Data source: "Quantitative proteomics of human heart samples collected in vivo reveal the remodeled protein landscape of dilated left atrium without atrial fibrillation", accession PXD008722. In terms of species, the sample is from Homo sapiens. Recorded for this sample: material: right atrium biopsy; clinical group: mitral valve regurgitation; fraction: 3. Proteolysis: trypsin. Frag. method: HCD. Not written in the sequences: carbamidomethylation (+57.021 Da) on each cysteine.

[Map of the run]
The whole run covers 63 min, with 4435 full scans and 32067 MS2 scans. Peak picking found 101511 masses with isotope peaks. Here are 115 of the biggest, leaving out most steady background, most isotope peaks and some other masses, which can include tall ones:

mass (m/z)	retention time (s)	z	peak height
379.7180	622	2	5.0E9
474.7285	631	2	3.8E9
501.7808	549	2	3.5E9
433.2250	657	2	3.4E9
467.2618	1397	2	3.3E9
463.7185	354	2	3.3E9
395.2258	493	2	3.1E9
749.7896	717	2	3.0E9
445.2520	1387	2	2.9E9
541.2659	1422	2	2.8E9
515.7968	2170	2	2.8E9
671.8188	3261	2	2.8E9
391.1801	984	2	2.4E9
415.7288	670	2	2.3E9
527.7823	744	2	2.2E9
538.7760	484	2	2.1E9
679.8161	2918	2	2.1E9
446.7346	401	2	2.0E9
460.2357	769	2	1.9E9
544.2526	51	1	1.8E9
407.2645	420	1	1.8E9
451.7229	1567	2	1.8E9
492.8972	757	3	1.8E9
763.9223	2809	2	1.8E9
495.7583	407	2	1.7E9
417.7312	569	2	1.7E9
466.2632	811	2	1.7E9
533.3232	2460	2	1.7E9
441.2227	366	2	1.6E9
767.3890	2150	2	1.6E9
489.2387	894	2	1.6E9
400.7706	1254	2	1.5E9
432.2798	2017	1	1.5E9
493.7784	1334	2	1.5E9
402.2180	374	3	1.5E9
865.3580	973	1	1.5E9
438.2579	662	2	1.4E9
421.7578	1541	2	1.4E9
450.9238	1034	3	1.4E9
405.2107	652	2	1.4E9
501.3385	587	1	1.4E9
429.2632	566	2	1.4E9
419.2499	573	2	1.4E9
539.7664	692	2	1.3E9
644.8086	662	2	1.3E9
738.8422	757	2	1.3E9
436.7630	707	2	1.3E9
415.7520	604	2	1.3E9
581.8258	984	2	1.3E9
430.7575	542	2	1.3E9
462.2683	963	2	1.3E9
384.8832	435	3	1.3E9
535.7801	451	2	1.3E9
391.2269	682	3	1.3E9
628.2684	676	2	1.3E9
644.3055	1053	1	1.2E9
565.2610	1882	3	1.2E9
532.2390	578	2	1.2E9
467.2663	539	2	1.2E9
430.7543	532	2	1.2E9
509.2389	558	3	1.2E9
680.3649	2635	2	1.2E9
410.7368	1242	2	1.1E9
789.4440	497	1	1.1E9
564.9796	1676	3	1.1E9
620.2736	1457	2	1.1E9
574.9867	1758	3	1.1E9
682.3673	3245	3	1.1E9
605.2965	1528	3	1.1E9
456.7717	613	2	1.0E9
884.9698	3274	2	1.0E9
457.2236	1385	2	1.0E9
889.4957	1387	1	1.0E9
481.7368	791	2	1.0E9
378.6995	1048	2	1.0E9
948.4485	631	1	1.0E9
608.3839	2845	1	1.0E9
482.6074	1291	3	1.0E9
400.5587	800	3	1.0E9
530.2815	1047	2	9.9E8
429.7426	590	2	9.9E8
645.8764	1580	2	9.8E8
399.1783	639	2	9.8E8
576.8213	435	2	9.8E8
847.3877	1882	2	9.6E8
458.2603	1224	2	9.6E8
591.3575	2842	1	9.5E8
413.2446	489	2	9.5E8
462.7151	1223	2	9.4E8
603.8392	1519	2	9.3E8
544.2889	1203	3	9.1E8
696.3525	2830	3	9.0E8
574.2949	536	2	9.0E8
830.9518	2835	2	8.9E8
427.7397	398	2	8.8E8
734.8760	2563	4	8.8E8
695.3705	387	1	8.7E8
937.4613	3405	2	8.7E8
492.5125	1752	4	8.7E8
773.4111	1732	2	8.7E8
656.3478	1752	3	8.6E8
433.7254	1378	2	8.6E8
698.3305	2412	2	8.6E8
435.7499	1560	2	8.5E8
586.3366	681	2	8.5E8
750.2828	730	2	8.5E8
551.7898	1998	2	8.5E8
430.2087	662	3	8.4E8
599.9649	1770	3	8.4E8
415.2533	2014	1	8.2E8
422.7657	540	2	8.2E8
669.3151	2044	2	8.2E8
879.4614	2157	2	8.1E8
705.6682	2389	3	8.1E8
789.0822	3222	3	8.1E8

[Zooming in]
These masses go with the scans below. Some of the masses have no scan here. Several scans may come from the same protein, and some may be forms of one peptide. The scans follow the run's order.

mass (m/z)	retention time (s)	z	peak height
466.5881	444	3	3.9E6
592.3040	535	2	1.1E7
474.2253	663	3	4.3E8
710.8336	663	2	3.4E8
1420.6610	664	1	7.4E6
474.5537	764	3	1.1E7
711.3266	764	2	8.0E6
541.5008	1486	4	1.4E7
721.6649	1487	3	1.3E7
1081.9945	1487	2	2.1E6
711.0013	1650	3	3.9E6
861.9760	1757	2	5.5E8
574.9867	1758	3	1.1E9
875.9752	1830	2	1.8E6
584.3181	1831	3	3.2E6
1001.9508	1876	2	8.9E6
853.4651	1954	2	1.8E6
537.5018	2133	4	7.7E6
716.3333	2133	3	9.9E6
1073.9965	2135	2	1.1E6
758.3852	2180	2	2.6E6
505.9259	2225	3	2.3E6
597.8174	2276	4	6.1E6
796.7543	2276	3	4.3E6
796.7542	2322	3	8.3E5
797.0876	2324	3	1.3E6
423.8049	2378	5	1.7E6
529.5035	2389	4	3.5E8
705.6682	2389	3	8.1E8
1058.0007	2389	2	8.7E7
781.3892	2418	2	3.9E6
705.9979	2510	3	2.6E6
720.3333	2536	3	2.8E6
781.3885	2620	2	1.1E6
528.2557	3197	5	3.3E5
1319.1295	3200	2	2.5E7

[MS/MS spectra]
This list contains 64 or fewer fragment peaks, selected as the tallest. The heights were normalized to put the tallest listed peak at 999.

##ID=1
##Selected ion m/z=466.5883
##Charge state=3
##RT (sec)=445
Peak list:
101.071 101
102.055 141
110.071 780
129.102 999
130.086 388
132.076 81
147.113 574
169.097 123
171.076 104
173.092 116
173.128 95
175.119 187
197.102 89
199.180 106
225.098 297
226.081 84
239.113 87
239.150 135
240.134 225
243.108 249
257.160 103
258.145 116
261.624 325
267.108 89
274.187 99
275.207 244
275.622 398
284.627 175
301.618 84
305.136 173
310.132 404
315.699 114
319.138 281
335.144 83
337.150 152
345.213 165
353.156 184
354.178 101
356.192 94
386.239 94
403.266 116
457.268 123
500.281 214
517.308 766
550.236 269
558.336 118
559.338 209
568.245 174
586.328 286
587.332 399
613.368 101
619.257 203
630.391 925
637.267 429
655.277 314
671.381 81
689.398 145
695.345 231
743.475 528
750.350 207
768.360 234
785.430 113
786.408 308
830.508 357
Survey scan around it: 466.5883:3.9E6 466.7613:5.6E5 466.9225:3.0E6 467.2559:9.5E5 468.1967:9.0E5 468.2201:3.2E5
Rank 1: HSQNTSLINQKK, probability 0.99
Source protein: Myosin-6 (MYH6, P13533) (or a close relative)
Fragment annotation:
y1 147.113
y2 275.207
y3 403.266
y4 517.308
y5 630.391
y5(2+) 315.699
y6 743.475
y7 830.508
y10(2+) 587.332
b2 225.098
b3 353.156
b5 568.245
b5(2+) 284.627
b6 655.277
b7 768.360
y1-H2O 129.102
y1-NH3 130.086
y3-NH3 386.239
y4-NH3 500.281
y5-NH3 613.368
b3-H2O 335.144
b5-H2O 550.236
b5-H2O(2+) 275.622
b6-H2O 637.267
b6-H2O(2+) 319.138
b7-H2O 750.350
a2 197.102
internal QN 243.108
internal QK 257.160
internal INQ 356.192
Q immonium 101.071
H immonium 110.071

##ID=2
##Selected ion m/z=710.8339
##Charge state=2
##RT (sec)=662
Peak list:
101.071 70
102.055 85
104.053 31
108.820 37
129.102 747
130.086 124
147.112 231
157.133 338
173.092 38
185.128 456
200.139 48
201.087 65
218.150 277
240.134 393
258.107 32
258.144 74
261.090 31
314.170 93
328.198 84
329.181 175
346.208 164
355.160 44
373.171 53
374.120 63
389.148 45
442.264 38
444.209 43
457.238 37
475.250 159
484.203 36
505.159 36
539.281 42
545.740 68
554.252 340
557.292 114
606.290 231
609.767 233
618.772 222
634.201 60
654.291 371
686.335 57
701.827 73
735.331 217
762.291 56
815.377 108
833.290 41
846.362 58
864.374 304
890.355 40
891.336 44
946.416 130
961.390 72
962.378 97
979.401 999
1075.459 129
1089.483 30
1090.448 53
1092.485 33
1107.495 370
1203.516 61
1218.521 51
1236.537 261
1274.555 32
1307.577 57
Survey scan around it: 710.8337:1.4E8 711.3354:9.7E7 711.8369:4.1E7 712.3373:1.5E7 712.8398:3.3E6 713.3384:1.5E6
Rank 1: LAEKDEEMEQAK, probability 0.99
Source protein: Myosin-6 (MYH6, P13533) (or a close relative)
Fragment annotation:
y1 147.112
y2 218.150
y3 346.208
y4 475.250
y5 606.290
y6 735.331
y7 864.374
y8 979.401
y9 1107.495
y9(2+) 554.252
y10 1236.537
y10(2+) 618.772
y11 1307.577
y11(2+) 654.291
b2 185.128
b3 314.170
b4 442.264
b5 557.292
b6 686.335
b7 815.377
b8 946.416
b9 1075.459
b10 1203.516
b11 1274.555
y1-H2O 129.102
y1-NH3 130.086
y2-H2O 200.139
y3-H2O 328.198
y3-NH3 329.181
y4-H2O 457.238
y7-H2O 846.362
y8-H2O 961.390
y8-NH3 962.378
y9-H2O 1089.483
y9-NH3(2+) 545.740
y10-H2O 1218.521
y10-H2O(2+) 609.767
b5-H2O 539.281
a2 157.133
precursor-H2O(2+) 701.827
internal AE-CO 173.092
internal AE 201.087
internal EK-H2O 240.134
internal EQ 258.107
internal EK 258.144
internal EM 261.090
internal EKD-H2O 355.160
internal EKD 373.171
internal DEE 374.120
internal MEQ 389.148
internal AEKD 444.209
internal DEEM 505.159
Q immonium 101.071
E immonium 102.055
M immonium 104.053

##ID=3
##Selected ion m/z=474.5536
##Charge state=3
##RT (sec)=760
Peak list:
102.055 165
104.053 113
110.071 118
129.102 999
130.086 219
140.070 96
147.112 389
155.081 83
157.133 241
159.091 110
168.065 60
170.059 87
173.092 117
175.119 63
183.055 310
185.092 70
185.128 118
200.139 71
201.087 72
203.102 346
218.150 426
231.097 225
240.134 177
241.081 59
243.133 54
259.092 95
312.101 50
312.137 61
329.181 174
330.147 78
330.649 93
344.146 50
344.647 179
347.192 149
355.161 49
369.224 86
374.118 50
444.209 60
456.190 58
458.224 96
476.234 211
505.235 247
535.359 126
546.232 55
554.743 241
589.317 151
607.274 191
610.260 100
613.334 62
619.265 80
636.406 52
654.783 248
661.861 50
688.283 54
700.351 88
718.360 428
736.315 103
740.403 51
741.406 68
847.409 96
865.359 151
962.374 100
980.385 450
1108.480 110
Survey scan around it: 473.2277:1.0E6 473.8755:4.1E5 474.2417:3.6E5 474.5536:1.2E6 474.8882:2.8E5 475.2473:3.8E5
Compared with scan 2, the neutral mass is about 0.99 Da heavier. The peaks in common include scan 2's b2, y1 and y2. Moved by the same mass: scan 2's y3 to 347.192, y4 to 476.234, y5 to 607.274, y6 to 736.315, y7 to 865.359.
Rank 1: LAEKDEEMEQ(+0.98)AK, probability 0.99
Source protein: Myosin-6 (MYH6, P13533) (or a close relative)
Fragment annotation:
y1 147.112
y2 218.150
y3 347.192
y4 476.234
y5 607.274
y6 736.315
y7 865.359
y8 980.385
y9 1108.480
y9(2+) 554.743
y10(2+) 619.265
y11(2+) 654.783
b2 185.128
y1-H2O 129.102
y1-NH3 130.086
y2-H2O 200.139
y3-H2O 329.181
y4-H2O 458.224
y8-H2O 962.374
y9-NH3(2+) 546.232
y10-H2O(2+) 610.260
a2 157.133
internal DEE 374.118
internal AEKD 444.209
E immonium 102.055
M immonium 104.053

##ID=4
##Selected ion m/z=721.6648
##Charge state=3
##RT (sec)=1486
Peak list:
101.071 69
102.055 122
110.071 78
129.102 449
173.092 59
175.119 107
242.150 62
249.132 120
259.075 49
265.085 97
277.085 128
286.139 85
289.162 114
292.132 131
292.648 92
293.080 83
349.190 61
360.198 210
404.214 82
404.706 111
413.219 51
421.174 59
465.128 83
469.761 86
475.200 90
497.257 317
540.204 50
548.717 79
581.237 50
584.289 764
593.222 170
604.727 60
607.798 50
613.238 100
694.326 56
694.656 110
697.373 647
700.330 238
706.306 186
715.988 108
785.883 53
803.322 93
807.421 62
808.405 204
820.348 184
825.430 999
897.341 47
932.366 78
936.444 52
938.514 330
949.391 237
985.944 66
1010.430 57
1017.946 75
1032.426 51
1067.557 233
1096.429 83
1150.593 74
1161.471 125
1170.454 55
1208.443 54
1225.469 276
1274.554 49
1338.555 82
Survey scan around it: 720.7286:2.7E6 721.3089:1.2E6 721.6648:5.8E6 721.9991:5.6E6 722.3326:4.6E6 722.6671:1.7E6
Rank 1: KM(+31.99)EGDLNEM(+15.99)EIQLSHANR, probability 0.90
Source protein: Myosin-6 (MYH6, P13533) (or a close relative)
Fragment annotation:
y1 175.119
y2 289.162
y3 360.198
y4 497.257
y4(2+) 249.132
y5 584.289
y5(2+) 292.648
y6 697.373
y6(2+) 349.190
y7 825.430
y7(2+) 413.219
y8 938.514
y8(2+) 469.761
y9 1067.557
y10(2+) 607.798
y13(2+) 785.883
y17(2+) 1017.946
b2 292.132
b3 421.174
b5 593.222
b6 706.306
b7 820.348
b8 949.391
b8(2+) 475.200
b9 1096.429
b9(2+) 548.717
b10 1225.469
b10(2+) 613.238
b11 1338.555
y7-H2O 807.421
y7-NH3 808.405
y7-H2O(2+) 404.214
y7-NH3(2+) 404.706
y10-CH4SO 1150.593
y17-CH4SO(2+) 985.944
b7-NH3 803.322
b8-NH3 932.366
b9-CH4SO 1032.426
b9-NH3(2+) 540.204
b10-CH4SO 1161.471
b10-NH3 1208.443
b10-NH3(2+) 604.727
b11-CH4SO 1274.554
precursor-CH4SO(3+) 700.330
precursor-NH3(3+) 715.988
internal IQ 242.150
internal EM(+15.99)-H2O 259.075
internal M(+31.99)E-CO 265.085
internal EM(+15.99) 277.085
internal GDL 286.139
internal M(+31.99)E 293.080
internal M(+31.99)EGD 465.128
Q immonium 101.071
E immonium 102.055
H immonium 110.071

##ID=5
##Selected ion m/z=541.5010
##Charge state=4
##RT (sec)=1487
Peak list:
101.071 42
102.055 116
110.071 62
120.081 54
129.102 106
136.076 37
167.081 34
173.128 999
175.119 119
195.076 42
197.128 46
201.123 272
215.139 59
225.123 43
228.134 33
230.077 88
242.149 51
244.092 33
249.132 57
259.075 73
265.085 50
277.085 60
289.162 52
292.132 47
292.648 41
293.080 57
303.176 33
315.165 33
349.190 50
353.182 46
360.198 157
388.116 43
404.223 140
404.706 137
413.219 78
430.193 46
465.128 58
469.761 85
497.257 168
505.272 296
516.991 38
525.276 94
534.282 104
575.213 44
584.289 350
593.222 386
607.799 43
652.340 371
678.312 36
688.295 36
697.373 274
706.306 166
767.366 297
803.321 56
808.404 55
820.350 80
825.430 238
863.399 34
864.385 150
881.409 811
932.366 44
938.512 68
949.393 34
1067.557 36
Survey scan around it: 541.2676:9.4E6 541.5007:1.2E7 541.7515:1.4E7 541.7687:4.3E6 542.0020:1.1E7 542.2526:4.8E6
Same neutral mass as scan 4, in a different charge state and at about the same time. Shared peaks include that scan's y6, y6(2+), y7, y7(2+), y8, y8(2+), y9 and y10(2+).
Rank 1: KM(+31.99)EGDLNEM(+15.99)EIQLSHANR, probability 0.90
Source protein: Myosin-6 (MYH6, P13533) (or a close relative)
Fragment annotation:
y1 175.119
y2 289.162
y3 360.198
y4 497.257
y4(2+) 249.132
y5 584.289
y5(2+) 292.648
y6 697.373
y6(2+) 349.190
y7 825.430
y7(2+) 413.219
y8 938.512
y8(2+) 469.761
y9 1067.557
y9(2+) 534.282
y10(2+) 607.799
b2 292.132
b5 593.222
b6 706.306
b7 820.350
b8 949.393
y7-NH3 808.404
y7-NH3(2+) 404.706
y9-H2O(2+) 525.276
y15-NH3(2+) 863.399
b5-H2O 575.213
b6-H2O 688.295
b7-NH3 803.321
b8-NH3 932.366
a6 678.312
internal LS-CO 173.128
internal LS 201.123
internal LN 228.134
internal IQ 242.149
internal NE 244.092
internal EM(+15.99)-H2O 259.075
internal M(+31.99)E-CO 265.085
internal EM(+15.99) 277.085
internal M(+31.99)E 293.080
internal M(+31.99)EGD 465.128
Q immonium 101.071
E immonium 102.055
H immonium 110.071

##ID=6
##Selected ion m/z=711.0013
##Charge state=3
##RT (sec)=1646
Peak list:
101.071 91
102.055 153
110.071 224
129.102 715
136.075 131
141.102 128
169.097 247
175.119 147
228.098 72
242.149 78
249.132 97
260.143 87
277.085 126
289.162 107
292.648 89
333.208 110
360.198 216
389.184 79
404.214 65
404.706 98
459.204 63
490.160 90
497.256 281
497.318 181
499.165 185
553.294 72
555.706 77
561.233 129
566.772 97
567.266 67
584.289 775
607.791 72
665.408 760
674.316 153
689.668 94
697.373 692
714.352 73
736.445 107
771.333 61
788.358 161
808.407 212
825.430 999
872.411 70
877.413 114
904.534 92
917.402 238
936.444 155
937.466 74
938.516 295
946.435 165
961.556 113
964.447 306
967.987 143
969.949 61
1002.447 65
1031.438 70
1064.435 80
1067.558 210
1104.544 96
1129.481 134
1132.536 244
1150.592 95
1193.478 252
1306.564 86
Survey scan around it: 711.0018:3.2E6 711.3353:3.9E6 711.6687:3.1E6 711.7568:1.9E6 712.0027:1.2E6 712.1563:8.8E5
Compared with scan 4, this peptide measures about 31.99 Da lighter. Shared peaks include scan 4's y4, y4(2+), y5, y5(2+), y6, y7, y8 and y9. Shifted by that mass: scan 4's b2 to 260.143, b3 to 389.184, b5 to 561.233, b6 to 674.316, b7 to 788.358.
Rank 1: KMEGDLNEM(+15.99)EIQLSHANR, probability 0.99
Source protein: Myosin-6 (MYH6, P13533) (or a close relative)
Fragment annotation:
y1 175.119
y2 289.162
y3 360.198
y4 497.256
y4(2+) 249.132
y5 584.289
y5(2+) 292.648
y6 697.373
y7 825.430
y8 938.516
y9 1067.558
b2 260.143
b3 389.184
b5 561.233
b6 674.316
b7 788.358
b8 917.402
b8(2+) 459.204
b9 1064.435
b10 1193.478
b11 1306.564
y5-NH3 567.266
y7-NH3 808.407
y7-H2O(2+) 404.214
y7-NH3(2+) 404.706
y10-CH4SO 1150.592
b7-NH3 771.333
b10-CH4SO 1129.481
precursor-CH4SO(3+) 689.668
internal IQ 242.149
internal EM(+15.99) 277.085
Q immonium 101.071
E immonium 102.055
H immonium 110.071
Likely also present: SRPQASSYSPAVAASSAPATHTSYSEGPAAPAPKPR/5 at m/z 711.35, with y4 497.318, y6 665.408, b7 714.352, y7 736.445, b8 877.413, y9 904.534, y10 961.556, b9 964.447, b11 1132.536

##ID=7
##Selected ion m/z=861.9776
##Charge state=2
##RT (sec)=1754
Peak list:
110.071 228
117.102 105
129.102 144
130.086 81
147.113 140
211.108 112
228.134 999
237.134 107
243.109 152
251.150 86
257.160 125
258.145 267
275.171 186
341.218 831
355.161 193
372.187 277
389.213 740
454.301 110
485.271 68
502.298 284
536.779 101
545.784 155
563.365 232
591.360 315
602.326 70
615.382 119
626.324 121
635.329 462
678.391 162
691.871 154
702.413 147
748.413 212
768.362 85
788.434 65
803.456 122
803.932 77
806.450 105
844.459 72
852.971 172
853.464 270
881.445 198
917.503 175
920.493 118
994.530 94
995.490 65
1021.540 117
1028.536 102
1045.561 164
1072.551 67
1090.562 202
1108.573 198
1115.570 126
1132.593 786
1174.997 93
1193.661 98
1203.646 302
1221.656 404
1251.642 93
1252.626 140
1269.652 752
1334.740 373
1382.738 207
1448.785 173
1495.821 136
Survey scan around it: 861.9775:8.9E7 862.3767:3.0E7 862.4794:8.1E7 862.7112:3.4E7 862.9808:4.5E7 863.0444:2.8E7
Rank 1: VQLLHSQNTSLINQK, probability 0.99
Source protein: Myosin-6 (MYH6, P13533) (or a close relative)
Fragment annotation:
y1 147.113
y2 275.171
y3 389.213
y4 502.298
y5 615.382
y6 702.413
y7 803.456
y8 917.503
y9 1045.561
y10 1132.593
y11 1269.652
y11(2+) 635.329
y12 1382.738
y12(2+) 691.871
y13 1495.821
y13(2+) 748.413
b2 228.134
b3 341.218
b4 454.301
b5 591.360
b6 678.391
b7 806.450
b8 920.493
b9 1021.540
b10 1108.573
b11 1221.656
b12 1334.740
b13 1448.785
y1-H2O 129.102
y1-NH3 130.086
y2-H2O 257.160
y2-NH3 258.145
y3-NH3 372.187
y4-NH3 485.271
y9-NH3 1028.536
y10-NH3 1115.570
y11-H2O 1251.642
y11-NH3 1252.626
y11-H2O(2+) 626.324
y14-NH3(2+) 803.932
b2-NH3 211.108
b7-H2O 788.434
b10-H2O 1090.562
b10-H2O(2+) 545.784
b11-H2O 1203.646
b11-H2O(2+) 602.326
a5 563.365
a11 1193.661
precursor-H2O(2+) 852.971
precursor-NH3(2+) 853.464
internal QN 243.109
internal LH 251.150
H immonium 110.071

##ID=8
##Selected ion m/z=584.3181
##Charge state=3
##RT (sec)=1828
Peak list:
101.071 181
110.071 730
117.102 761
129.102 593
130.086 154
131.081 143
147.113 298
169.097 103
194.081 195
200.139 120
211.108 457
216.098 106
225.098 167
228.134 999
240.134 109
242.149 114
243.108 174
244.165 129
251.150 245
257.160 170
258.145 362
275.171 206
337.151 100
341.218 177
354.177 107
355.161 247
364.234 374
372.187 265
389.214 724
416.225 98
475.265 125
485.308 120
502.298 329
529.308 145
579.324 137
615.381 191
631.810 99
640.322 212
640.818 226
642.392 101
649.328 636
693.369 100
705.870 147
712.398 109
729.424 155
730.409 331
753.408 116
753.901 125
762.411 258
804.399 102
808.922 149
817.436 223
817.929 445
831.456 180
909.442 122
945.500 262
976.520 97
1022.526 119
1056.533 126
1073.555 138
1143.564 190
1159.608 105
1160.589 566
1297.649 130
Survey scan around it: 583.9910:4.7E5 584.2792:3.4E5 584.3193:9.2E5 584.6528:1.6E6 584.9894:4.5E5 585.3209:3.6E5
Against scan 7, the neutral mass is about 27.99 Da heavier. The peaks in common include that scan's b2, b3, y1, y2, y3, y4 and y5. Moved by the same mass: that scan's y6 to 730.409, y7 to 831.456, y8 to 945.500, y9 to 1073.555, y10 to 1160.589.
Rank 1: VQLLHSQNTS(+27.99)LINQK, probability 0.90
Source protein: Myosin-6 (MYH6, P13533) (or a close relative)
Fragment annotation:
y1 147.113
y2 275.171
y3 389.214
y4 502.298
y5 615.381
y6 730.409
y7 831.456
y8 945.500
y9 1073.555
y10 1160.589
y11 1297.649
y11(2+) 649.328
y12(2+) 705.870
y13(2+) 762.411
b2 228.134
b3 341.218
y1-H2O 129.102
y1-NH3 130.086
y2-H2O 257.160
y2-NH3 258.145
y3-NH3 372.187
y6-H2O 712.398
y9-NH3 1056.533
y10-NH3 1143.564
y11-H2O(2+) 640.322
y11-NH3(2+) 640.818
y13-H2O(2+) 753.408
y13-NH3(2+) 753.901
y14-H2O(2+) 817.436
y14-NH3(2+) 817.929
b2-NH3 211.108
a2 200.139
internal SQ 216.098
internal HS 225.098
internal QL 242.149
internal QN 243.108
internal LH 251.150
internal LLH 364.234
Q immonium 101.071
H immonium 110.071

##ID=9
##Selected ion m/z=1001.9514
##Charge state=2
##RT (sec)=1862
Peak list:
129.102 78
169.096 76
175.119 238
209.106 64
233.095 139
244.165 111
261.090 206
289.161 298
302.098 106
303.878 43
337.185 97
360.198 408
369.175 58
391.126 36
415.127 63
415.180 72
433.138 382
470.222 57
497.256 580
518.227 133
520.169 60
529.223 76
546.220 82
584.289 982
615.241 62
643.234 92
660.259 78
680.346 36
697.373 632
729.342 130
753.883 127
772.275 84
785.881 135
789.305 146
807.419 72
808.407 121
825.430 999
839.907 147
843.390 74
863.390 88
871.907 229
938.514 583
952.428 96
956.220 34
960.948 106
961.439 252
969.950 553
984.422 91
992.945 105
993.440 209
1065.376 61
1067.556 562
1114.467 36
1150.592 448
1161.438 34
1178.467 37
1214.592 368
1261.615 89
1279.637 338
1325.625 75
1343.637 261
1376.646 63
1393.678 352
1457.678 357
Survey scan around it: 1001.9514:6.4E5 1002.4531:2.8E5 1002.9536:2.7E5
Compared with scan 6, this peptide measures about 128.09 Da lighter. Shared peaks include that scan's y2, y3, y4, y5, y6, y7, y8 and y9. Shifted by that mass: scan 6's b3 to 261.090 (b2 here), b5 to 433.138 (b4 here), b6 to 546.220 (b5 here), b7 to 660.259 (b6 here), b8 to 789.305 (b7 here).
Rank 1: MEGDLNEM(+15.99)EIQLSHANR, probability 0.99
Source protein: Myosin-6 (MYH6, P13533) (or a close relative)
Fragment annotation:
y1 175.119
y2 289.161
y3 360.198
y4 497.256
y5 584.289
y6 697.373
y7 825.430
y8 938.514
y9 1067.556
y10 1214.592
y11 1343.637
y12 1457.678
y12(2+) 729.342
y13(2+) 785.881
y14(2+) 843.390
y15(2+) 871.907
b2 261.090
b4 433.138
b5 546.220
b6 660.259
b7 789.305
b9 1065.376
b10 1178.467
y6-NH3 680.346
y7-H2O 807.419
y7-NH3 808.407
y10-CH4SO 1150.592
y11-CH4SO 1279.637
y11-H2O 1325.625
y12-CH4SO 1393.678
y13-CH4SO(2+) 753.883
y15-CH4SO(2+) 839.907
y15-NH3(2+) 863.390
b4-H2O 415.127
b6-NH3 643.234
b7-NH3 772.275
b10-CH4SO 1114.467
b10-NH3 1161.438
a2 233.095
a5 518.227
precursor-CH4SO(2+) 969.950
precursor-H2O(2+) 992.945
precursor-NH3(2+) 993.440
internal EGD 302.098
internal NEM(+15.99) 391.126
internal EGDL 415.180
internal NEM(+15.99)E 520.169

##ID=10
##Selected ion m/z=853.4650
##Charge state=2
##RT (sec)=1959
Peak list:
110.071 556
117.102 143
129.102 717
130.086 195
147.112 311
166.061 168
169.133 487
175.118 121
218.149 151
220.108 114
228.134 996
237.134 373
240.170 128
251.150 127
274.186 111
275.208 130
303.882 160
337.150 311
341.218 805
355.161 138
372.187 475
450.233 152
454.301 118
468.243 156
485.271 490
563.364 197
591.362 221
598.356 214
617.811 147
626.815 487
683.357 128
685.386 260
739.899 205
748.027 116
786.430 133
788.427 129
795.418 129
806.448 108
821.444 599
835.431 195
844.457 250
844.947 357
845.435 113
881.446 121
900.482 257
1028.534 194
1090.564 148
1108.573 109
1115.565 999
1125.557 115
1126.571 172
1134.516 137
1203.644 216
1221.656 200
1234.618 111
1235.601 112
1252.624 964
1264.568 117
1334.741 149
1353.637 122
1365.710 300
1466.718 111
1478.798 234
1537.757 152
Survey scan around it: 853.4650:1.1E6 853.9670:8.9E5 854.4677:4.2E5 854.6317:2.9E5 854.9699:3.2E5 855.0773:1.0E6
Compared with scan 7, the neutral mass is about 17.03 Da lighter. Recurring here: scan 7's b3, b4, b5, b7, b10, b11, b12 and y1. Moved by the same mass: scan 7's y3 to 372.187, y4 to 485.271, y5 to 598.356, y6 to 685.386, y7 to 786.430.
Rank 1: VQLLHSQNTSLIN(-17.03)QK, probability 0.50 or VQLLHSQNTSLINQ(-17.03)K, probability 0.20
The peaks do not settle the modification site.
Source protein: Myosin-6 (MYH6, P13533) (or a close relative), if the peptide is right
Fragment annotation, taking the likeliest candidate:
y1 147.112
y3 372.187
y4 485.271
y5 598.356
y6 685.386
y7 786.430
y8 900.482
y9 1028.534
y10 1115.565
y11 1252.624
y11(2+) 626.815
y12 1365.710
y12(2+) 683.357
y13 1478.798
y13(2+) 739.899
b2 228.134
b3 341.218
b4 454.301
b5 591.362
b7 806.448
b10 1108.573
b11 1221.656
b12 1334.741
y1-H2O 129.102
y1-NH3 130.086
y3-NH3 355.161
y4-NH3 468.243
y11-H2O 1234.618
y11-NH3 1235.601
y11-H2O(2+) 617.811
y14-NH3(2+) 795.418
b10-H2O 1090.564
b11-H2O 1203.644
a5 563.364
precursor-H2O(2+) 844.457
precursor-NH3(2+) 844.947
internal LH 251.150
H immonium 110.071

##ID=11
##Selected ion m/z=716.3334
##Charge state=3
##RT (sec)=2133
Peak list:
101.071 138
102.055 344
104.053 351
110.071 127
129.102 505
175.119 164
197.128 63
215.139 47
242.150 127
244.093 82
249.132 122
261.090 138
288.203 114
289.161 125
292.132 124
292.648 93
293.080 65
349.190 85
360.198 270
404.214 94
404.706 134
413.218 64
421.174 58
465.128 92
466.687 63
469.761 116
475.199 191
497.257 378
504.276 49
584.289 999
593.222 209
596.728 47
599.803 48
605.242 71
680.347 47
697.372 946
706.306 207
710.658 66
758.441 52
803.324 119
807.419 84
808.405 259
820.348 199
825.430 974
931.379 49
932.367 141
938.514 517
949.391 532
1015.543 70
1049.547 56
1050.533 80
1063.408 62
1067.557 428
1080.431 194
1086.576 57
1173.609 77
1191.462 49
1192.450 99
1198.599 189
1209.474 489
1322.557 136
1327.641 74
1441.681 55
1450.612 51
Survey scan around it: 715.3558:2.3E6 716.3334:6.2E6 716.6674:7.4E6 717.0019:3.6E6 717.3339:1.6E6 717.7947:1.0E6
Against scan 6, this peptide measures about 16.00 Da heavier. The peaks in common include that scan's y4, y4(2+), y5, y5(2+), y6, y7, y8 and y9. Moved by the same mass: scan 6's b9 to 1080.431, b10 to 1209.474, b11 to 1322.557.
Rank 1: KM(+15.99)EGDLNEM(+15.99)EIQLSHANR, probability 0.99
Source protein: Myosin-6 (MYH6, P13533) (or a close relative)
Fragment annotation:
y1 175.119
y2 289.161
y3 360.198
y4 497.257
y4(2+) 249.132
y5 584.289
y5(2+) 292.648
y6 697.372
y6(2+) 349.190
y7 825.430
y7(2+) 413.218
y8 938.514
y8(2+) 469.761
y9 1067.557
b9 1080.431
b10 1209.474
b10(2+) 605.242
b11 1322.557
b12 1450.612
y6-NH3 680.347
y7-H2O 807.419
y7-NH3 808.405
y7-H2O(2+) 404.214
y7-NH3(2+) 404.706
y9-H2O 1049.547
y9-NH3 1050.533
b9-NH3 1063.408
b10-H2O 1191.462
b10-NH3 1192.450
b10-NH3(2+) 596.728
precursor-NH3(3+) 710.658
internal IQ 242.150
internal NE 244.093
Q immonium 101.071
E immonium 102.055
M immonium 104.053
H immonium 110.071
Likely also present: AGMSAEQAQGLLEK/2 at m/z 716.86, with y7 758.441, y9 1015.543, y10 1086.576, y11 1173.609

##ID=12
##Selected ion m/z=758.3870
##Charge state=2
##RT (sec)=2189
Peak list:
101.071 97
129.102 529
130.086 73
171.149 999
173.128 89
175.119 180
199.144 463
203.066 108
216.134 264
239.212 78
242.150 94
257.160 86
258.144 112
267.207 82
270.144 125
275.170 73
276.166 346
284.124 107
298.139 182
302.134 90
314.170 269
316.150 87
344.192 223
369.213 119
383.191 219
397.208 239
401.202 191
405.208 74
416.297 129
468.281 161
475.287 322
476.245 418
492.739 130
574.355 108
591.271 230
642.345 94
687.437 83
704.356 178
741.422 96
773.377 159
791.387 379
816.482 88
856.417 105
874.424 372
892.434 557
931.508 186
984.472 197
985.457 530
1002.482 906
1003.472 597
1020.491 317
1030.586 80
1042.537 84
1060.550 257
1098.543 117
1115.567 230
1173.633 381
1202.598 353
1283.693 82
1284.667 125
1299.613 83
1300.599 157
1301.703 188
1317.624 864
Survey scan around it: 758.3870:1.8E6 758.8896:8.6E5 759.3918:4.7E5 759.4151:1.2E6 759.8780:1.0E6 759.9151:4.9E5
Rank 1: VVDSLQT(-18.01)SLDAETR, probability 0.75 or VVDSLQTS(-18.01)LDAETR, probability 0.15
The peaks do not settle the modification site.
Source protein: Myosin-6 (MYH6, P13533) (or a close relative)
Fragment annotation, taking the likeliest candidate:
y1 175.119
y2 276.166
y3 405.208
y4 476.245
y5 591.271
y6 704.356
y7 791.387
y8 874.424
y9 1002.482
y10 1115.567
y11 1202.598
y12 1317.624
b2 199.144
b3 314.170
b4 401.202
b6 642.345
y7-H2O 773.377
y8-H2O 856.417
y9-H2O 984.472
y9-NH3 985.457
y9-H2O(2+) 492.739
y10-NH3 1098.543
y12-H2O 1299.613
y12-NH3 1300.599
b4-H2O 383.191
a2 171.149
internal DS 203.066
internal LQ 242.150
internal VDS-H2O 284.124
internal DSL-H2O 298.139
internal VDS 302.134
internal DSL 316.150
Q immonium 101.071

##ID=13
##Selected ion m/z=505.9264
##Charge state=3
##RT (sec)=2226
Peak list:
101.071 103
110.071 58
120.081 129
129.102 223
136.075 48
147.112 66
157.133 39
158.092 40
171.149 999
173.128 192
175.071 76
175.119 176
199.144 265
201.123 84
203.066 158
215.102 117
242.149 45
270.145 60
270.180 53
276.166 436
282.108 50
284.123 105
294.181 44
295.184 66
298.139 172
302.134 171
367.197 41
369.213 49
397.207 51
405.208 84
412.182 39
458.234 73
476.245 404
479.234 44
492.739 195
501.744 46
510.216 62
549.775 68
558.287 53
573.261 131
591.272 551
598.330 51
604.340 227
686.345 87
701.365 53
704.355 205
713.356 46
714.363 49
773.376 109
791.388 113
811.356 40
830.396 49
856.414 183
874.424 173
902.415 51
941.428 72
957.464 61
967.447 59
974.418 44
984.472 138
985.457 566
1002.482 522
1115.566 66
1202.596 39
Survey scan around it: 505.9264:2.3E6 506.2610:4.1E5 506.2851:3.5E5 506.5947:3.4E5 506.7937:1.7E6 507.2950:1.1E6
Rank 1: VVDSLQT(-18.01)SLDAETR, probability 0.70 or VVDSLQTS(-18.01)LDAETR, probability 0.20
The peaks do not settle the modification site.
Source protein: Myosin-6 (MYH6, P13533) (or a close relative)
Fragment annotation, taking the likeliest candidate:
y1 175.119
y2 276.166
y3 405.208
y4 476.245
y5 591.272
y6 704.355
y7 791.388
y8 874.424
y9 1002.482
y9(2+) 501.744
y10 1115.566
y10(2+) 558.287
y11 1202.596
b2 199.144
y1-NH3 158.092
y4-H2O 458.234
y5-H2O 573.261
y6-H2O 686.345
y7-H2O 773.376
y8-H2O 856.414
y9-H2O 984.472
y9-NH3 985.457
y9-H2O(2+) 492.739
y10-NH3(2+) 549.775
a2 171.149
internal SL-CO 173.128
internal DS-CO 175.071
internal SL 201.123
internal DS 203.066
internal VD 215.102
internal LQ 242.149
internal VDS-H2O 284.123
internal VDS 302.134
Q immonium 101.071

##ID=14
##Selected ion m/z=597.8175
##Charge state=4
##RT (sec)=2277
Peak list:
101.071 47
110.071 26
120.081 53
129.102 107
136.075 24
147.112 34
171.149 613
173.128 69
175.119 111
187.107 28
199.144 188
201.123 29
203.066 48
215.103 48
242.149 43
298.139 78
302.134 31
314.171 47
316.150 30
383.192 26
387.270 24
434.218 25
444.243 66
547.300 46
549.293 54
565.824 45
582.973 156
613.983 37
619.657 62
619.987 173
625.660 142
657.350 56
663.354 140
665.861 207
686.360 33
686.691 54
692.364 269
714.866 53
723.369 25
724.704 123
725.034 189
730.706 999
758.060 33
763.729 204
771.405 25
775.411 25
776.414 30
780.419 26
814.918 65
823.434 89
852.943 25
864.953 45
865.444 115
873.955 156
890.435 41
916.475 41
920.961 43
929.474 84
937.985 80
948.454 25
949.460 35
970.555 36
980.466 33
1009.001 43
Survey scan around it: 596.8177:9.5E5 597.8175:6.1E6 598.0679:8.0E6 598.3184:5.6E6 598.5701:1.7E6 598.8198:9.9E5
Rank 1: VVDSLQTSLDAETRSRNEVLR, probability 0.99
Source protein: Myosin-6 (MYH6, P13533)
Fragment annotation:
y1 175.119
y3 387.270
y9(2+) 565.824
y11(2+) 665.861
y11(3+) 444.243
y12(2+) 723.369
y14(2+) 823.434
y14(3+) 549.293
y15(2+) 873.955
y15(3+) 582.973
y16(2+) 937.985
y16(3+) 625.660
y17(3+) 663.354
y18(3+) 692.364
y19(3+) 730.706
y20(3+) 763.729
b2 199.144
b3 314.171
y11-NH3(2+) 657.350
y12-NH3(2+) 714.866
y13-NH3(2+) 771.405
y14-NH3(2+) 814.918
y15-H2O(2+) 864.953
y15-NH3(2+) 865.444
y16-NH3(2+) 929.474
b4-H2O 383.192
a2 171.149
internal SL-CO 173.128
internal VD-CO 187.107
internal SL 201.123
internal DS 203.066
internal VD 215.103
internal LQ 242.149
internal DSL-H2O 298.139
internal VDS 302.134
internal DSL 316.150
Q immonium 101.071

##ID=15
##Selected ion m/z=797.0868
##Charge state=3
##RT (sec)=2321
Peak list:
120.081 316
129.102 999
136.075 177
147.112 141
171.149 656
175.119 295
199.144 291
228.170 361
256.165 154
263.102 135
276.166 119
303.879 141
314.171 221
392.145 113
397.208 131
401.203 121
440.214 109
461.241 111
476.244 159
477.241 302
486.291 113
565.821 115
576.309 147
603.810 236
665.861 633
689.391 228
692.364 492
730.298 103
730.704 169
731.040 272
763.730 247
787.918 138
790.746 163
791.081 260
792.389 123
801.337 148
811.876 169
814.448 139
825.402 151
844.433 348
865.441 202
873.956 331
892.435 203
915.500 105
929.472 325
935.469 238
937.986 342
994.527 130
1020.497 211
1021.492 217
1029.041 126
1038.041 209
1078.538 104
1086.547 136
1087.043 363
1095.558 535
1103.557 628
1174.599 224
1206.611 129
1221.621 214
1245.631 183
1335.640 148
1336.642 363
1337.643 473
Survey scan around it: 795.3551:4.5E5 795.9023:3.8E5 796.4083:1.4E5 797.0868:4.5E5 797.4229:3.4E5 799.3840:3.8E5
Rank 1: VVDSLQTSLDAETRSRNEVLR picked at isotope +1, probability 0.90
Source protein: Myosin-6 (MYH6, P13533)
Fragment annotation:
y1 175.119
y9(2+) 565.821
y11(2+) 665.861
y15(2+) 873.956
y16(2+) 937.986
y17(2+) 994.527
y18(2+) 1038.041
y18(3+) 692.364
y19(2+) 1095.558
y19(3+) 730.704
y20(3+) 763.730
b2 199.144
b3 314.171
b4 401.203
y15-NH3(2+) 865.441
y16-NH3(2+) 929.472
y18-H2O(2+) 1029.041
y19-H2O(2+) 1086.547
y19-NH3(2+) 1087.043
a2 171.149
precursor-H2O(3+) 790.746
precursor-NH3(3+) 791.081
y19(3+) 13C 731.040

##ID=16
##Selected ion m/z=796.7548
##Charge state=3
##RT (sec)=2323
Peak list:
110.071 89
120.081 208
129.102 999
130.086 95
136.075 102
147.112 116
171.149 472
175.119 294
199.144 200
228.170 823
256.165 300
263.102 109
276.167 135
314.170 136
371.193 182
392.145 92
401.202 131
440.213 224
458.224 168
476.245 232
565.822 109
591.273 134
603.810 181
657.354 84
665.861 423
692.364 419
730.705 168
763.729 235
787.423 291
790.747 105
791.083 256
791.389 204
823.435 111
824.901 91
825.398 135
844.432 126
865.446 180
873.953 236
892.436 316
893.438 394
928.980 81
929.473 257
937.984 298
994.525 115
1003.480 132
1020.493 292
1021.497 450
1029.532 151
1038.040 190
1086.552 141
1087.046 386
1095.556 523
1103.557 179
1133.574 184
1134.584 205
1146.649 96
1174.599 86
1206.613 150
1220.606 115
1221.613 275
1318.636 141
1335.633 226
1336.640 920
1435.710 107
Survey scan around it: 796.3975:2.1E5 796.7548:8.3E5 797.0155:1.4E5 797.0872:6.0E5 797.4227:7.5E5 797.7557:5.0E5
Same neutral mass as scan 14, at another charge. The peaks in common include scan 14's y9(2+), y11(2+), y14(2+), y15(2+), y16(2+), y18(3+), y19(3+) and y20(3+).
Rank 1: VVDSLQTSLDAETRSRNEVLR, probability 0.90
Source protein: Myosin-6 (MYH6, P13533)
Fragment annotation:
y1 175.119
y9(2+) 565.822
y11(2+) 665.861
y14(2+) 823.435
y15(2+) 873.953
y16(2+) 937.984
y17(2+) 994.525
y18(2+) 1038.040
y18(3+) 692.364
y19(2+) 1095.556
y19(3+) 730.705
y20(3+) 763.729
b2 199.144
b3 314.170
b4 401.202
y11-NH3(2+) 657.354
y15-NH3(2+) 865.446
y16-H2O(2+) 928.980
y16-NH3(2+) 929.473
y18-NH3(2+) 1029.532
y19-H2O(2+) 1086.552
y19-NH3(2+) 1087.046
a2 171.149
precursor-H2O(3+) 790.747
precursor-NH3(3+) 791.083

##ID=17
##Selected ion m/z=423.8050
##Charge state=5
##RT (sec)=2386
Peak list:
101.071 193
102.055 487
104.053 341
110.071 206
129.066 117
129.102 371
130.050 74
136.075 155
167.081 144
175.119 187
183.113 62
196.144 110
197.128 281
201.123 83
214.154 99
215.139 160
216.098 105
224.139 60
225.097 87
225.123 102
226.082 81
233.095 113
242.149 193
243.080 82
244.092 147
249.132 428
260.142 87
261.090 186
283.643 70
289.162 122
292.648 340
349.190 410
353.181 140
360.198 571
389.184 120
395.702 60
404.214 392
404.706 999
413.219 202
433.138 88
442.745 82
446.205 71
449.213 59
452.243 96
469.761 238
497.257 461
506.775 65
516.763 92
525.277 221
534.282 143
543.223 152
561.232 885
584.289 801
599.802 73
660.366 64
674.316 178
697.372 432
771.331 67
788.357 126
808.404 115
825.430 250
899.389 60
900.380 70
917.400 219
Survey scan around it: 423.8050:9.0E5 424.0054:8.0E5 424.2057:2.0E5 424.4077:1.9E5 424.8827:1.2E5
Relative to scan 6, this peptide measures about 15.99 Da lighter. Recurring here: that scan's y2, y3, y4, y4(2+), y5, y5(2+), y6 and y7.
Rank 1: KMEGDLNEMEIQLSHANR, probability 0.99
Source protein: Myosin-6 (MYH6, P13533) (or a close relative)
Fragment annotation:
y1 175.119
y2 289.162
y3 360.198
y4 497.257
y4(2+) 249.132
y5 584.289
y5(2+) 292.648
y6 697.372
y6(2+) 349.190
y7 825.430
y7(2+) 413.219
y8(2+) 469.761
y9(2+) 534.282
y10(2+) 599.802
b2 260.142
b3 389.184
b4 446.205
b5 561.232
b6 674.316
b7 788.357
b8 917.400
y5-H2O(2+) 283.643
y7-NH3 808.404
y7-H2O(2+) 404.214
y7-NH3(2+) 404.706
y9-H2O(2+) 525.277
b5-H2O 543.223
b7-NH3 771.331
b8-H2O 899.389
b8-NH3 900.380
internal LS-H2O 183.113
internal LS 201.123
internal IQ-CO 214.154
internal NE-CO 216.098
internal SH 225.097
internal NE-H2O 226.082
internal ME-CO 233.095
internal IQ 242.149
internal ME-H2O 243.080
internal NE 244.092
internal ME 261.090
internal MEGD 433.138
Q immonium 101.071
E immonium 102.055
M immonium 104.053
H immonium 110.071

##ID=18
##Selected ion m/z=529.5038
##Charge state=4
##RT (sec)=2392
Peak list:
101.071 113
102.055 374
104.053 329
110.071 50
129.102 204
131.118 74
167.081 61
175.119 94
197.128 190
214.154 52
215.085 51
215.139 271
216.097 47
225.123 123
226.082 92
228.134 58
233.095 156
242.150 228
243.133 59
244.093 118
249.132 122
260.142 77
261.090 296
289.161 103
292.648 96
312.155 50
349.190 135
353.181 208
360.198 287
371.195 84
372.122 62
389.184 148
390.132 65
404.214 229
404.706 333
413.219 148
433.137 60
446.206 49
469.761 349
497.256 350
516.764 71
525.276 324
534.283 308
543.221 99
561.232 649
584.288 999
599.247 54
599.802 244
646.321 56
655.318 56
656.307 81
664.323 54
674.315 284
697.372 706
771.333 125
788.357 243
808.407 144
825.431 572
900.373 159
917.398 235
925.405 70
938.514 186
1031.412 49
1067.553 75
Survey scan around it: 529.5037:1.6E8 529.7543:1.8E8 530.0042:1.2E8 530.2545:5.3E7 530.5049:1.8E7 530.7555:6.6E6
The same neutral mass as scan 17, at another charge and at about the same time. The peaks in common include scan 17's y5(2+), y6, y6(2+), y7, y7(2+), y8(2+), y9(2+) and y10(2+).
Rank 1: KMEGDLNEMEIQLSHANR, probability 0.99
Source protein: Myosin-6 (MYH6, P13533) (or a close relative)
Fragment annotation:
y1 175.119
y2 289.161
y3 360.198
y4 497.256
y4(2+) 249.132
y5 584.288
y5(2+) 292.648
y6 697.372
y6(2+) 349.190
y7 825.431
y7(2+) 413.219
y8 938.514
y8(2+) 469.761
y9 1067.553
y9(2+) 534.283
y10(2+) 599.802
y11(2+) 664.323
b2 260.142
b3 389.184
b4 446.206
b5 561.232
b6 674.315
b7 788.357
b8 917.398
y7-NH3 808.407
y7-H2O(2+) 404.214
y7-NH3(2+) 404.706
y9-H2O(2+) 525.276
y11-H2O(2+) 655.318
b5-H2O 543.221
b6-H2O 656.307
b7-NH3 771.333
b8-NH3 900.373
b9-NH3 1031.412
a6 646.321
internal IQ-CO 214.154
internal EI-CO 215.139
internal NE-CO 216.097
internal EI-H2O 225.123
internal NE-H2O 226.082
internal LN 228.134
internal ME-CO 233.095
internal IQ 242.150
internal EI 243.133
internal NE 244.093
internal ME 261.090
internal EME-H2O 372.122
internal EME 390.132
internal MEGD 433.137
Q immonium 101.071
E immonium 102.055
M immonium 104.053
H immonium 110.071

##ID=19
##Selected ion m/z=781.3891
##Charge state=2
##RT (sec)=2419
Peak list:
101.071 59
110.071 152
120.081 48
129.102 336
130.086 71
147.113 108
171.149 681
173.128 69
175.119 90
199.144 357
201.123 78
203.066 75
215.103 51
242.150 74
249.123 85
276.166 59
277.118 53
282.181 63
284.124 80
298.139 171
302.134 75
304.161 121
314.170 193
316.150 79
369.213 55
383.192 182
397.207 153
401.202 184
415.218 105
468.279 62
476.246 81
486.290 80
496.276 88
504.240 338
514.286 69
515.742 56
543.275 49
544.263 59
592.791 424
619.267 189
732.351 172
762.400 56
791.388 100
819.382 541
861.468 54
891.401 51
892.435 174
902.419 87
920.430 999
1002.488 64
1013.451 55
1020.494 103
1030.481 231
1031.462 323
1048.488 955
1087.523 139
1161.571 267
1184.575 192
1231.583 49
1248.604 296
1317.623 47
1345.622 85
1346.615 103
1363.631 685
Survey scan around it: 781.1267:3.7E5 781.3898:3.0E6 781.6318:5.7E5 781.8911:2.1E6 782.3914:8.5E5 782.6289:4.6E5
Against scan 14, this peptide measures about 826.48 Da lighter. Shared peaks include scan 14's b2, b3 and y1.
Rank 1: VVDSLQTSLDAET(+27.99)R, probability 0.85
Source protein: Myosin-6 (MYH6, P13533) (or a close relative)
Fragment annotation:
y1 175.119
y2 304.161
y4 504.240
y5 619.267
y6 732.351
y7 819.382
y8 920.430
y9 1048.488
y10 1161.571
y11 1248.604
y12 1363.631
b2 199.144
b3 314.170
b4 401.202
b5 514.286
y8-H2O 902.419
y9-H2O 1030.481
y9-NH3 1031.462
y9-H2O(2+) 515.742
y11-NH3 1231.583
y12-H2O 1345.622
y12-NH3 1346.615
b4-H2O 383.192
b5-H2O 496.276
a2 171.149
a5 486.290
internal SL-CO 173.128
internal SL 201.123
internal DS 203.066
internal VD 215.103
internal LQ 242.150
internal VDS-H2O 284.124
internal DSL-H2O 298.139
internal VDS 302.134
internal DSL 316.150
internal VDSL 415.218
Q immonium 101.071

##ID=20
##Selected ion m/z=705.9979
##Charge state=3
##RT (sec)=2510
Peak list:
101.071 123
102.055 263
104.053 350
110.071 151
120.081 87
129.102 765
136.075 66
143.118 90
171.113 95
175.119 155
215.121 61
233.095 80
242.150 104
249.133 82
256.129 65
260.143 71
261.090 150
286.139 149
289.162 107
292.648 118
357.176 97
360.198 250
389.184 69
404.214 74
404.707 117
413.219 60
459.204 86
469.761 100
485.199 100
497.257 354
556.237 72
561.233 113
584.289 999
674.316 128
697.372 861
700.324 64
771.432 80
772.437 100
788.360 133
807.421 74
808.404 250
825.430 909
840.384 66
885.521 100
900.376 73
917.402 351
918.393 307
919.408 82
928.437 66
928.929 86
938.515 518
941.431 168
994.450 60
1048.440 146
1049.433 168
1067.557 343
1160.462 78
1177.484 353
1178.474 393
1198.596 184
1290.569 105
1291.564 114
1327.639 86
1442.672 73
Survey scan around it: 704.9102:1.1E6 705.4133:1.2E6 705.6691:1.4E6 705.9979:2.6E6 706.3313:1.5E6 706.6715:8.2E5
Rank 1: KMEGDLNEMEIQLSHANR picked at isotope +1, probability 0.60 or KMEGDLN(+0.98)EMEIQLSHANR, probability 0.25
Either deamidation, or the instrument picked a heavier isotope.
Source protein: Myosin-6 (MYH6, P13533) (or a close relative)
Fragment annotation, taking the likeliest candidate:
y1 175.119
y2 289.162
y3 360.198
y4 497.257
y4(2+) 249.133
y5 584.289
y5(2+) 292.648
y6 697.372
y7 825.430
y7(2+) 413.219
y8 938.515
y8(2+) 469.761
y9 1067.557
y10 1198.596
y11 1327.639
y16(2+) 928.437
b2 260.143
b3 389.184
b5 561.233
b6 674.316
b7 788.360
b8 917.402
b8(2+) 459.204
b9 1048.440
b10 1177.484
b11 1290.569
y7-H2O 807.421
y7-NH3 808.404
y7-H2O(2+) 404.214
y7-NH3(2+) 404.707
b8-NH3 900.376
b10-NH3 1160.462
internal ME-CO 233.095
internal IQ 242.150
internal ME 261.090
internal GDL 286.139
internal LNE 357.176
Q immonium 101.071
E immonium 102.055
M immonium 104.053
H immonium 110.071
b11 13C 1291.564

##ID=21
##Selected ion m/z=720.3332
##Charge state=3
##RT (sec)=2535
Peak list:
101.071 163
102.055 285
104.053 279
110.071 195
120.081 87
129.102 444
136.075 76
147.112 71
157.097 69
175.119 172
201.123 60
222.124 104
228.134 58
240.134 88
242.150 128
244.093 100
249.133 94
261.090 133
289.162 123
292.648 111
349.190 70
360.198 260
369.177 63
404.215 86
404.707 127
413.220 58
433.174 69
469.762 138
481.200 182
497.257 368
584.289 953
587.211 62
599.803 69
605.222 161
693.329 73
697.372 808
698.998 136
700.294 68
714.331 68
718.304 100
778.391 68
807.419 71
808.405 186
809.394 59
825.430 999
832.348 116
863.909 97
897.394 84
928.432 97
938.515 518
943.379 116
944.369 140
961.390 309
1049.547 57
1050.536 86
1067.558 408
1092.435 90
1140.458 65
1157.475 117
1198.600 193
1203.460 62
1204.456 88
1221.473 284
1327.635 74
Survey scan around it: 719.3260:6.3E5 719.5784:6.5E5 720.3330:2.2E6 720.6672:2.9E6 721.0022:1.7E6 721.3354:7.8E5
Against scan 11, this peptide measures about 12.00 Da heavier. Shared peaks include that scan's y5(2+), y6, y6(2+), y7, y7(2+), y8, y8(2+) and y9. Moved by the same mass: that scan's b9 to 1092.435, b10 to 1221.473.
Rank 1: (+27.99)-KM(+15.99)EGDLNEMEIQLSHANR, probability 0.90
Source protein: Myosin-6 (MYH6, P13533) (or a close relative)
Fragment annotation:
y1 175.119
y2 289.162
y3 360.198
y4 497.257
y4(2+) 249.133
y5 584.289
y5(2+) 292.648
y6 697.372
y6(2+) 349.190
y7 825.430
y7(2+) 413.220
y8 938.515
y8(2+) 469.762
y9 1067.558
y10 1198.600
y10(2+) 599.803
y11 1327.635
y15(2+) 863.909
y16(2+) 928.432
b1 157.097
b3 433.174
b5 605.222
b6 718.304
b7 832.348
b8 961.390
b8(2+) 481.200
b9 1092.435
b10 1221.473
y7-H2O 807.419
y7-NH3 808.405
y7-H2O(2+) 404.215
y7-NH3(2+) 404.707
y9-H2O 1049.547
y9-NH3 1050.536
b2-CH4SO 240.134
b3-CH4SO 369.177
b5-H2O 587.211
b6-H2O 700.294
b8-CH4SO 897.394
b8-H2O 943.379
b8-NH3 944.369
b10-CH4SO 1157.475
b10-H2O 1203.460
b10-NH3 1204.456
a1 129.102
precursor-CH4SO(3+) 698.998
precursor-H2O(3+) 714.331
internal LS 201.123
internal LN 228.134
internal IQ 242.150
internal NE 244.093
internal EM 261.090
Q immonium 101.071
E immonium 102.055
M immonium 104.053
H immonium 110.071

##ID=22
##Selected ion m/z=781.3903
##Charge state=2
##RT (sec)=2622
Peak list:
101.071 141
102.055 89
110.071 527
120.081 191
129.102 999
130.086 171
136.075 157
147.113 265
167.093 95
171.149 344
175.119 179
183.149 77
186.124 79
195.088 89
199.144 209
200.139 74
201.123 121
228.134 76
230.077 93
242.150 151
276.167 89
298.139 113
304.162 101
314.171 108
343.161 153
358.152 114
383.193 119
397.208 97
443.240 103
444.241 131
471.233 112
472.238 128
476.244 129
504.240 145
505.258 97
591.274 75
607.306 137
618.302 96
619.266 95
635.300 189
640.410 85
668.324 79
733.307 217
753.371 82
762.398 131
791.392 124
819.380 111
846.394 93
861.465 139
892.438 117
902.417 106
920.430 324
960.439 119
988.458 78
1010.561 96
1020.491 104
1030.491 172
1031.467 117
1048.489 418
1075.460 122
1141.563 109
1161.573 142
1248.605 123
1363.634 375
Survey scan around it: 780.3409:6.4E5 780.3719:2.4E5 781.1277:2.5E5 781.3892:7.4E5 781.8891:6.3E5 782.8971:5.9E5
The same precursor as scan 19, but 3 min later. A modification may sit on another residue here, which would move the fragments between the two sites. Shared peaks include that scan's b2, b3, y1, y8, y9, y10, y11 and y12.
Rank 1: VVDSLQT(+27.99)SLDAETR, probability 0.60 or VVDSLQTS(+27.99)LDAETR, probability 0.15 or VVDSLQTSLDAET(+27.99)R, probability 0.10
The peaks do not settle the modification site.
Source protein: Myosin-6 (MYH6, P13533) (or a close relative)
Fragment annotation, taking the likeliest candidate:
y1 175.119
y2 276.167
y4 476.244
y5 591.274
y7 791.392
y8 920.430
y9 1048.489
y10 1161.573
y11 1248.605
y12 1363.634
b2 199.144
b3 314.171
y8-H2O 902.417
y9-NH3 1031.467
b4-H2O 383.193
b7-H2O 753.371
a2 171.149
Q immonium 101.071
E immonium 102.055

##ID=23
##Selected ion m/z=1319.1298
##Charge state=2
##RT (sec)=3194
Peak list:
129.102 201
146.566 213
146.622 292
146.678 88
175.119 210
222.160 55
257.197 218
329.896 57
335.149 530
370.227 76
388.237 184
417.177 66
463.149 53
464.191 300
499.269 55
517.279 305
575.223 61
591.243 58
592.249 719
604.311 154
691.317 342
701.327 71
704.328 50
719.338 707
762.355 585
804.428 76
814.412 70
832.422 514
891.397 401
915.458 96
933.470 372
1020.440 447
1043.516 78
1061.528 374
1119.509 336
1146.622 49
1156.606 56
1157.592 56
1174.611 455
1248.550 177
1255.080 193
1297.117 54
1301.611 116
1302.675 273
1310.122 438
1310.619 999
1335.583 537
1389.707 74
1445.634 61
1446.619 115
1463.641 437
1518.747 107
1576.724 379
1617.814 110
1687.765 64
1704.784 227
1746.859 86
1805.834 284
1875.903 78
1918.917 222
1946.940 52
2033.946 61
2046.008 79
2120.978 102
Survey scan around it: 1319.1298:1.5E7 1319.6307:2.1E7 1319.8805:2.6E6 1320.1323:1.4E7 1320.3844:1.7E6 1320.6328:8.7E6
Rank 1: KKMESDLTQLQSEVEEAVQECR, probability 0.99
Source protein: Myosin-6 (MYH6, P13533)
Fragment annotation:
y1 175.119
y2 335.149
y3 464.191
y4 592.249
y5 691.317
y6 762.355
y7 891.397
y8 1020.440
y9 1119.509
y10 1248.550
y11 1335.583
y12 1463.641
y13 1576.724
y14 1704.784
y15 1805.834
y16 1918.917
y17 2033.946
y18 2120.978
y21(2+) 1255.080
b2 257.197
b3 388.237
b4 517.279
b5 604.311
b6 719.338
b7 832.422
b8 933.470
b9 1061.528
b10 1174.611
b11 1302.675
b12 1389.707
b13 1518.747
b14 1617.814
b15 1746.859
b16 1875.903
b17 1946.940
b18 2046.008
y4-NH3 575.223
y12-H2O 1445.634
y12-NH3 1446.619
y14-NH3 1687.765
b3-H2O 370.227
b4-H2O 499.269
b6-H2O 701.327
b7-H2O 814.412
b8-H2O 915.458
b9-H2O 1043.516
b10-H2O 1156.606
b10-NH3 1157.592
a7 804.428
a10 1146.622
precursor-H2O(2+) 1310.122
precursor-NH3(2+) 1310.619
internal MESD 463.149

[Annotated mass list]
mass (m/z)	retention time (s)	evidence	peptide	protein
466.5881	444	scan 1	HSQNTSLINQKK	MYH6 (or a close relative)
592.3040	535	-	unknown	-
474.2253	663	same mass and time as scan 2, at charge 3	LAEKDEEMEQAK	MYH6 (or a close relative)
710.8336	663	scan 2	LAEKDEEMEQAK	MYH6 (or a close relative)
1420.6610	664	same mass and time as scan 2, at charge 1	LAEKDEEMEQAK	MYH6 (or a close relative)
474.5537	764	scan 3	LAEKDEEMEQ(+0.98)AK	MYH6 (or a close relative)
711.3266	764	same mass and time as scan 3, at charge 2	LAEKDEEMEQ(+0.98)AK	MYH6 (or a close relative)
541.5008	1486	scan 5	KM(+31.99)EGDLNEM(+15.99)EIQLSHANR	MYH6 (or a close relative)
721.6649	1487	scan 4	KM(+31.99)EGDLNEM(+15.99)EIQLSHANR	MYH6 (or a close relative)
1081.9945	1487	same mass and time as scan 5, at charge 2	KM(+31.99)EGDLNEM(+15.99)EIQLSHANR	MYH6 (or a close relative)
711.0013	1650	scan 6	KMEGDLNEM(+15.99)EIQLSHANR	MYH6 (or a close relative)
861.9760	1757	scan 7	VQLLHSQNTSLINQK	MYH6 (or a close relative)
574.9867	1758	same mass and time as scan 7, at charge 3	VQLLHSQNTSLINQK	MYH6 (or a close relative)
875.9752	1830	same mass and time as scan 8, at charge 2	VQLLHSQNTS(+27.99)LINQK	MYH6 (or a close relative)
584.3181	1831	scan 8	VQLLHSQNTS(+27.99)LINQK	MYH6 (or a close relative)
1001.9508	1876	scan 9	MEGDLNEM(+15.99)EIQLSHANR	MYH6 (or a close relative)
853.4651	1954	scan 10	VQLLHSQNTSLIN(-17.03)QK (uncertain)	MYH6 (or a close relative), if the peptide is right
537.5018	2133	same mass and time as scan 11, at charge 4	KM(+15.99)EGDLNEM(+15.99)EIQLSHANR	MYH6 (or a close relative)
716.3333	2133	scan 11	KM(+15.99)EGDLNEM(+15.99)EIQLSHANR	MYH6 (or a close relative)
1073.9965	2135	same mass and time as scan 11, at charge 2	KM(+15.99)EGDLNEM(+15.99)EIQLSHANR	MYH6 (or a close relative)
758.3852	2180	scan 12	VVDSLQT(-18.01)SLDAETR (site uncertain)	MYH6 (or a close relative)
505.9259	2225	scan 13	VVDSLQT(-18.01)SLDAETR (site uncertain)	MYH6 (or a close relative)
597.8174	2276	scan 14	VVDSLQTSLDAETRSRNEVLR	MYH6
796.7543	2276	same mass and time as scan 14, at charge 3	VVDSLQTSLDAETRSRNEVLR	MYH6
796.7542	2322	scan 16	VVDSLQTSLDAETRSRNEVLR	MYH6
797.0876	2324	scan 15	VVDSLQTSLDAETRSRNEVLR picked at isotope +1	MYH6
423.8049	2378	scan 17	KMEGDLNEMEIQLSHANR	MYH6 (or a close relative)
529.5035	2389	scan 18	KMEGDLNEMEIQLSHANR	MYH6 (or a close relative)
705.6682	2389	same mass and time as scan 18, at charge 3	KMEGDLNEMEIQLSHANR	MYH6 (or a close relative)
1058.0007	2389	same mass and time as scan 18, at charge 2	KMEGDLNEMEIQLSHANR	MYH6 (or a close relative)
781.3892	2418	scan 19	VVDSLQTSLDAET(+27.99)R	MYH6 (or a close relative)
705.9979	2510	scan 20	KMEGDLNEMEIQLSHANR picked at isotope +1 (uncertain)	MYH6 (or a close relative)
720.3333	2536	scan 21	(+27.99)-KM(+15.99)EGDLNEMEIQLSHANR	MYH6 (or a close relative)
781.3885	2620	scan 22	VVDSLQT(+27.99)SLDAETR (site uncertain)	MYH6 (or a close relative)
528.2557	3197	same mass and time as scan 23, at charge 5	KKMESDLTQLQSEVEEAVQECR	MYH6
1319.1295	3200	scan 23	KKMESDLTQLQSEVEEAVQECR	MYH6

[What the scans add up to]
- Scans 1, 2, 3, 4, 5, 6, 7, 8, 9, 11, 12, 13, 14, 15, 16, 17, 18, 19, 20, 21, 22 and 23: 8 peptides of Myosin-6 (MYH6, P13533). These scans cover residues 1578-1589, 1595-1615, 1619-1636 and 1715-1751 of its 1939 residues. 6 of the peptides could also come from a close relative. Scan 10 may belong here too.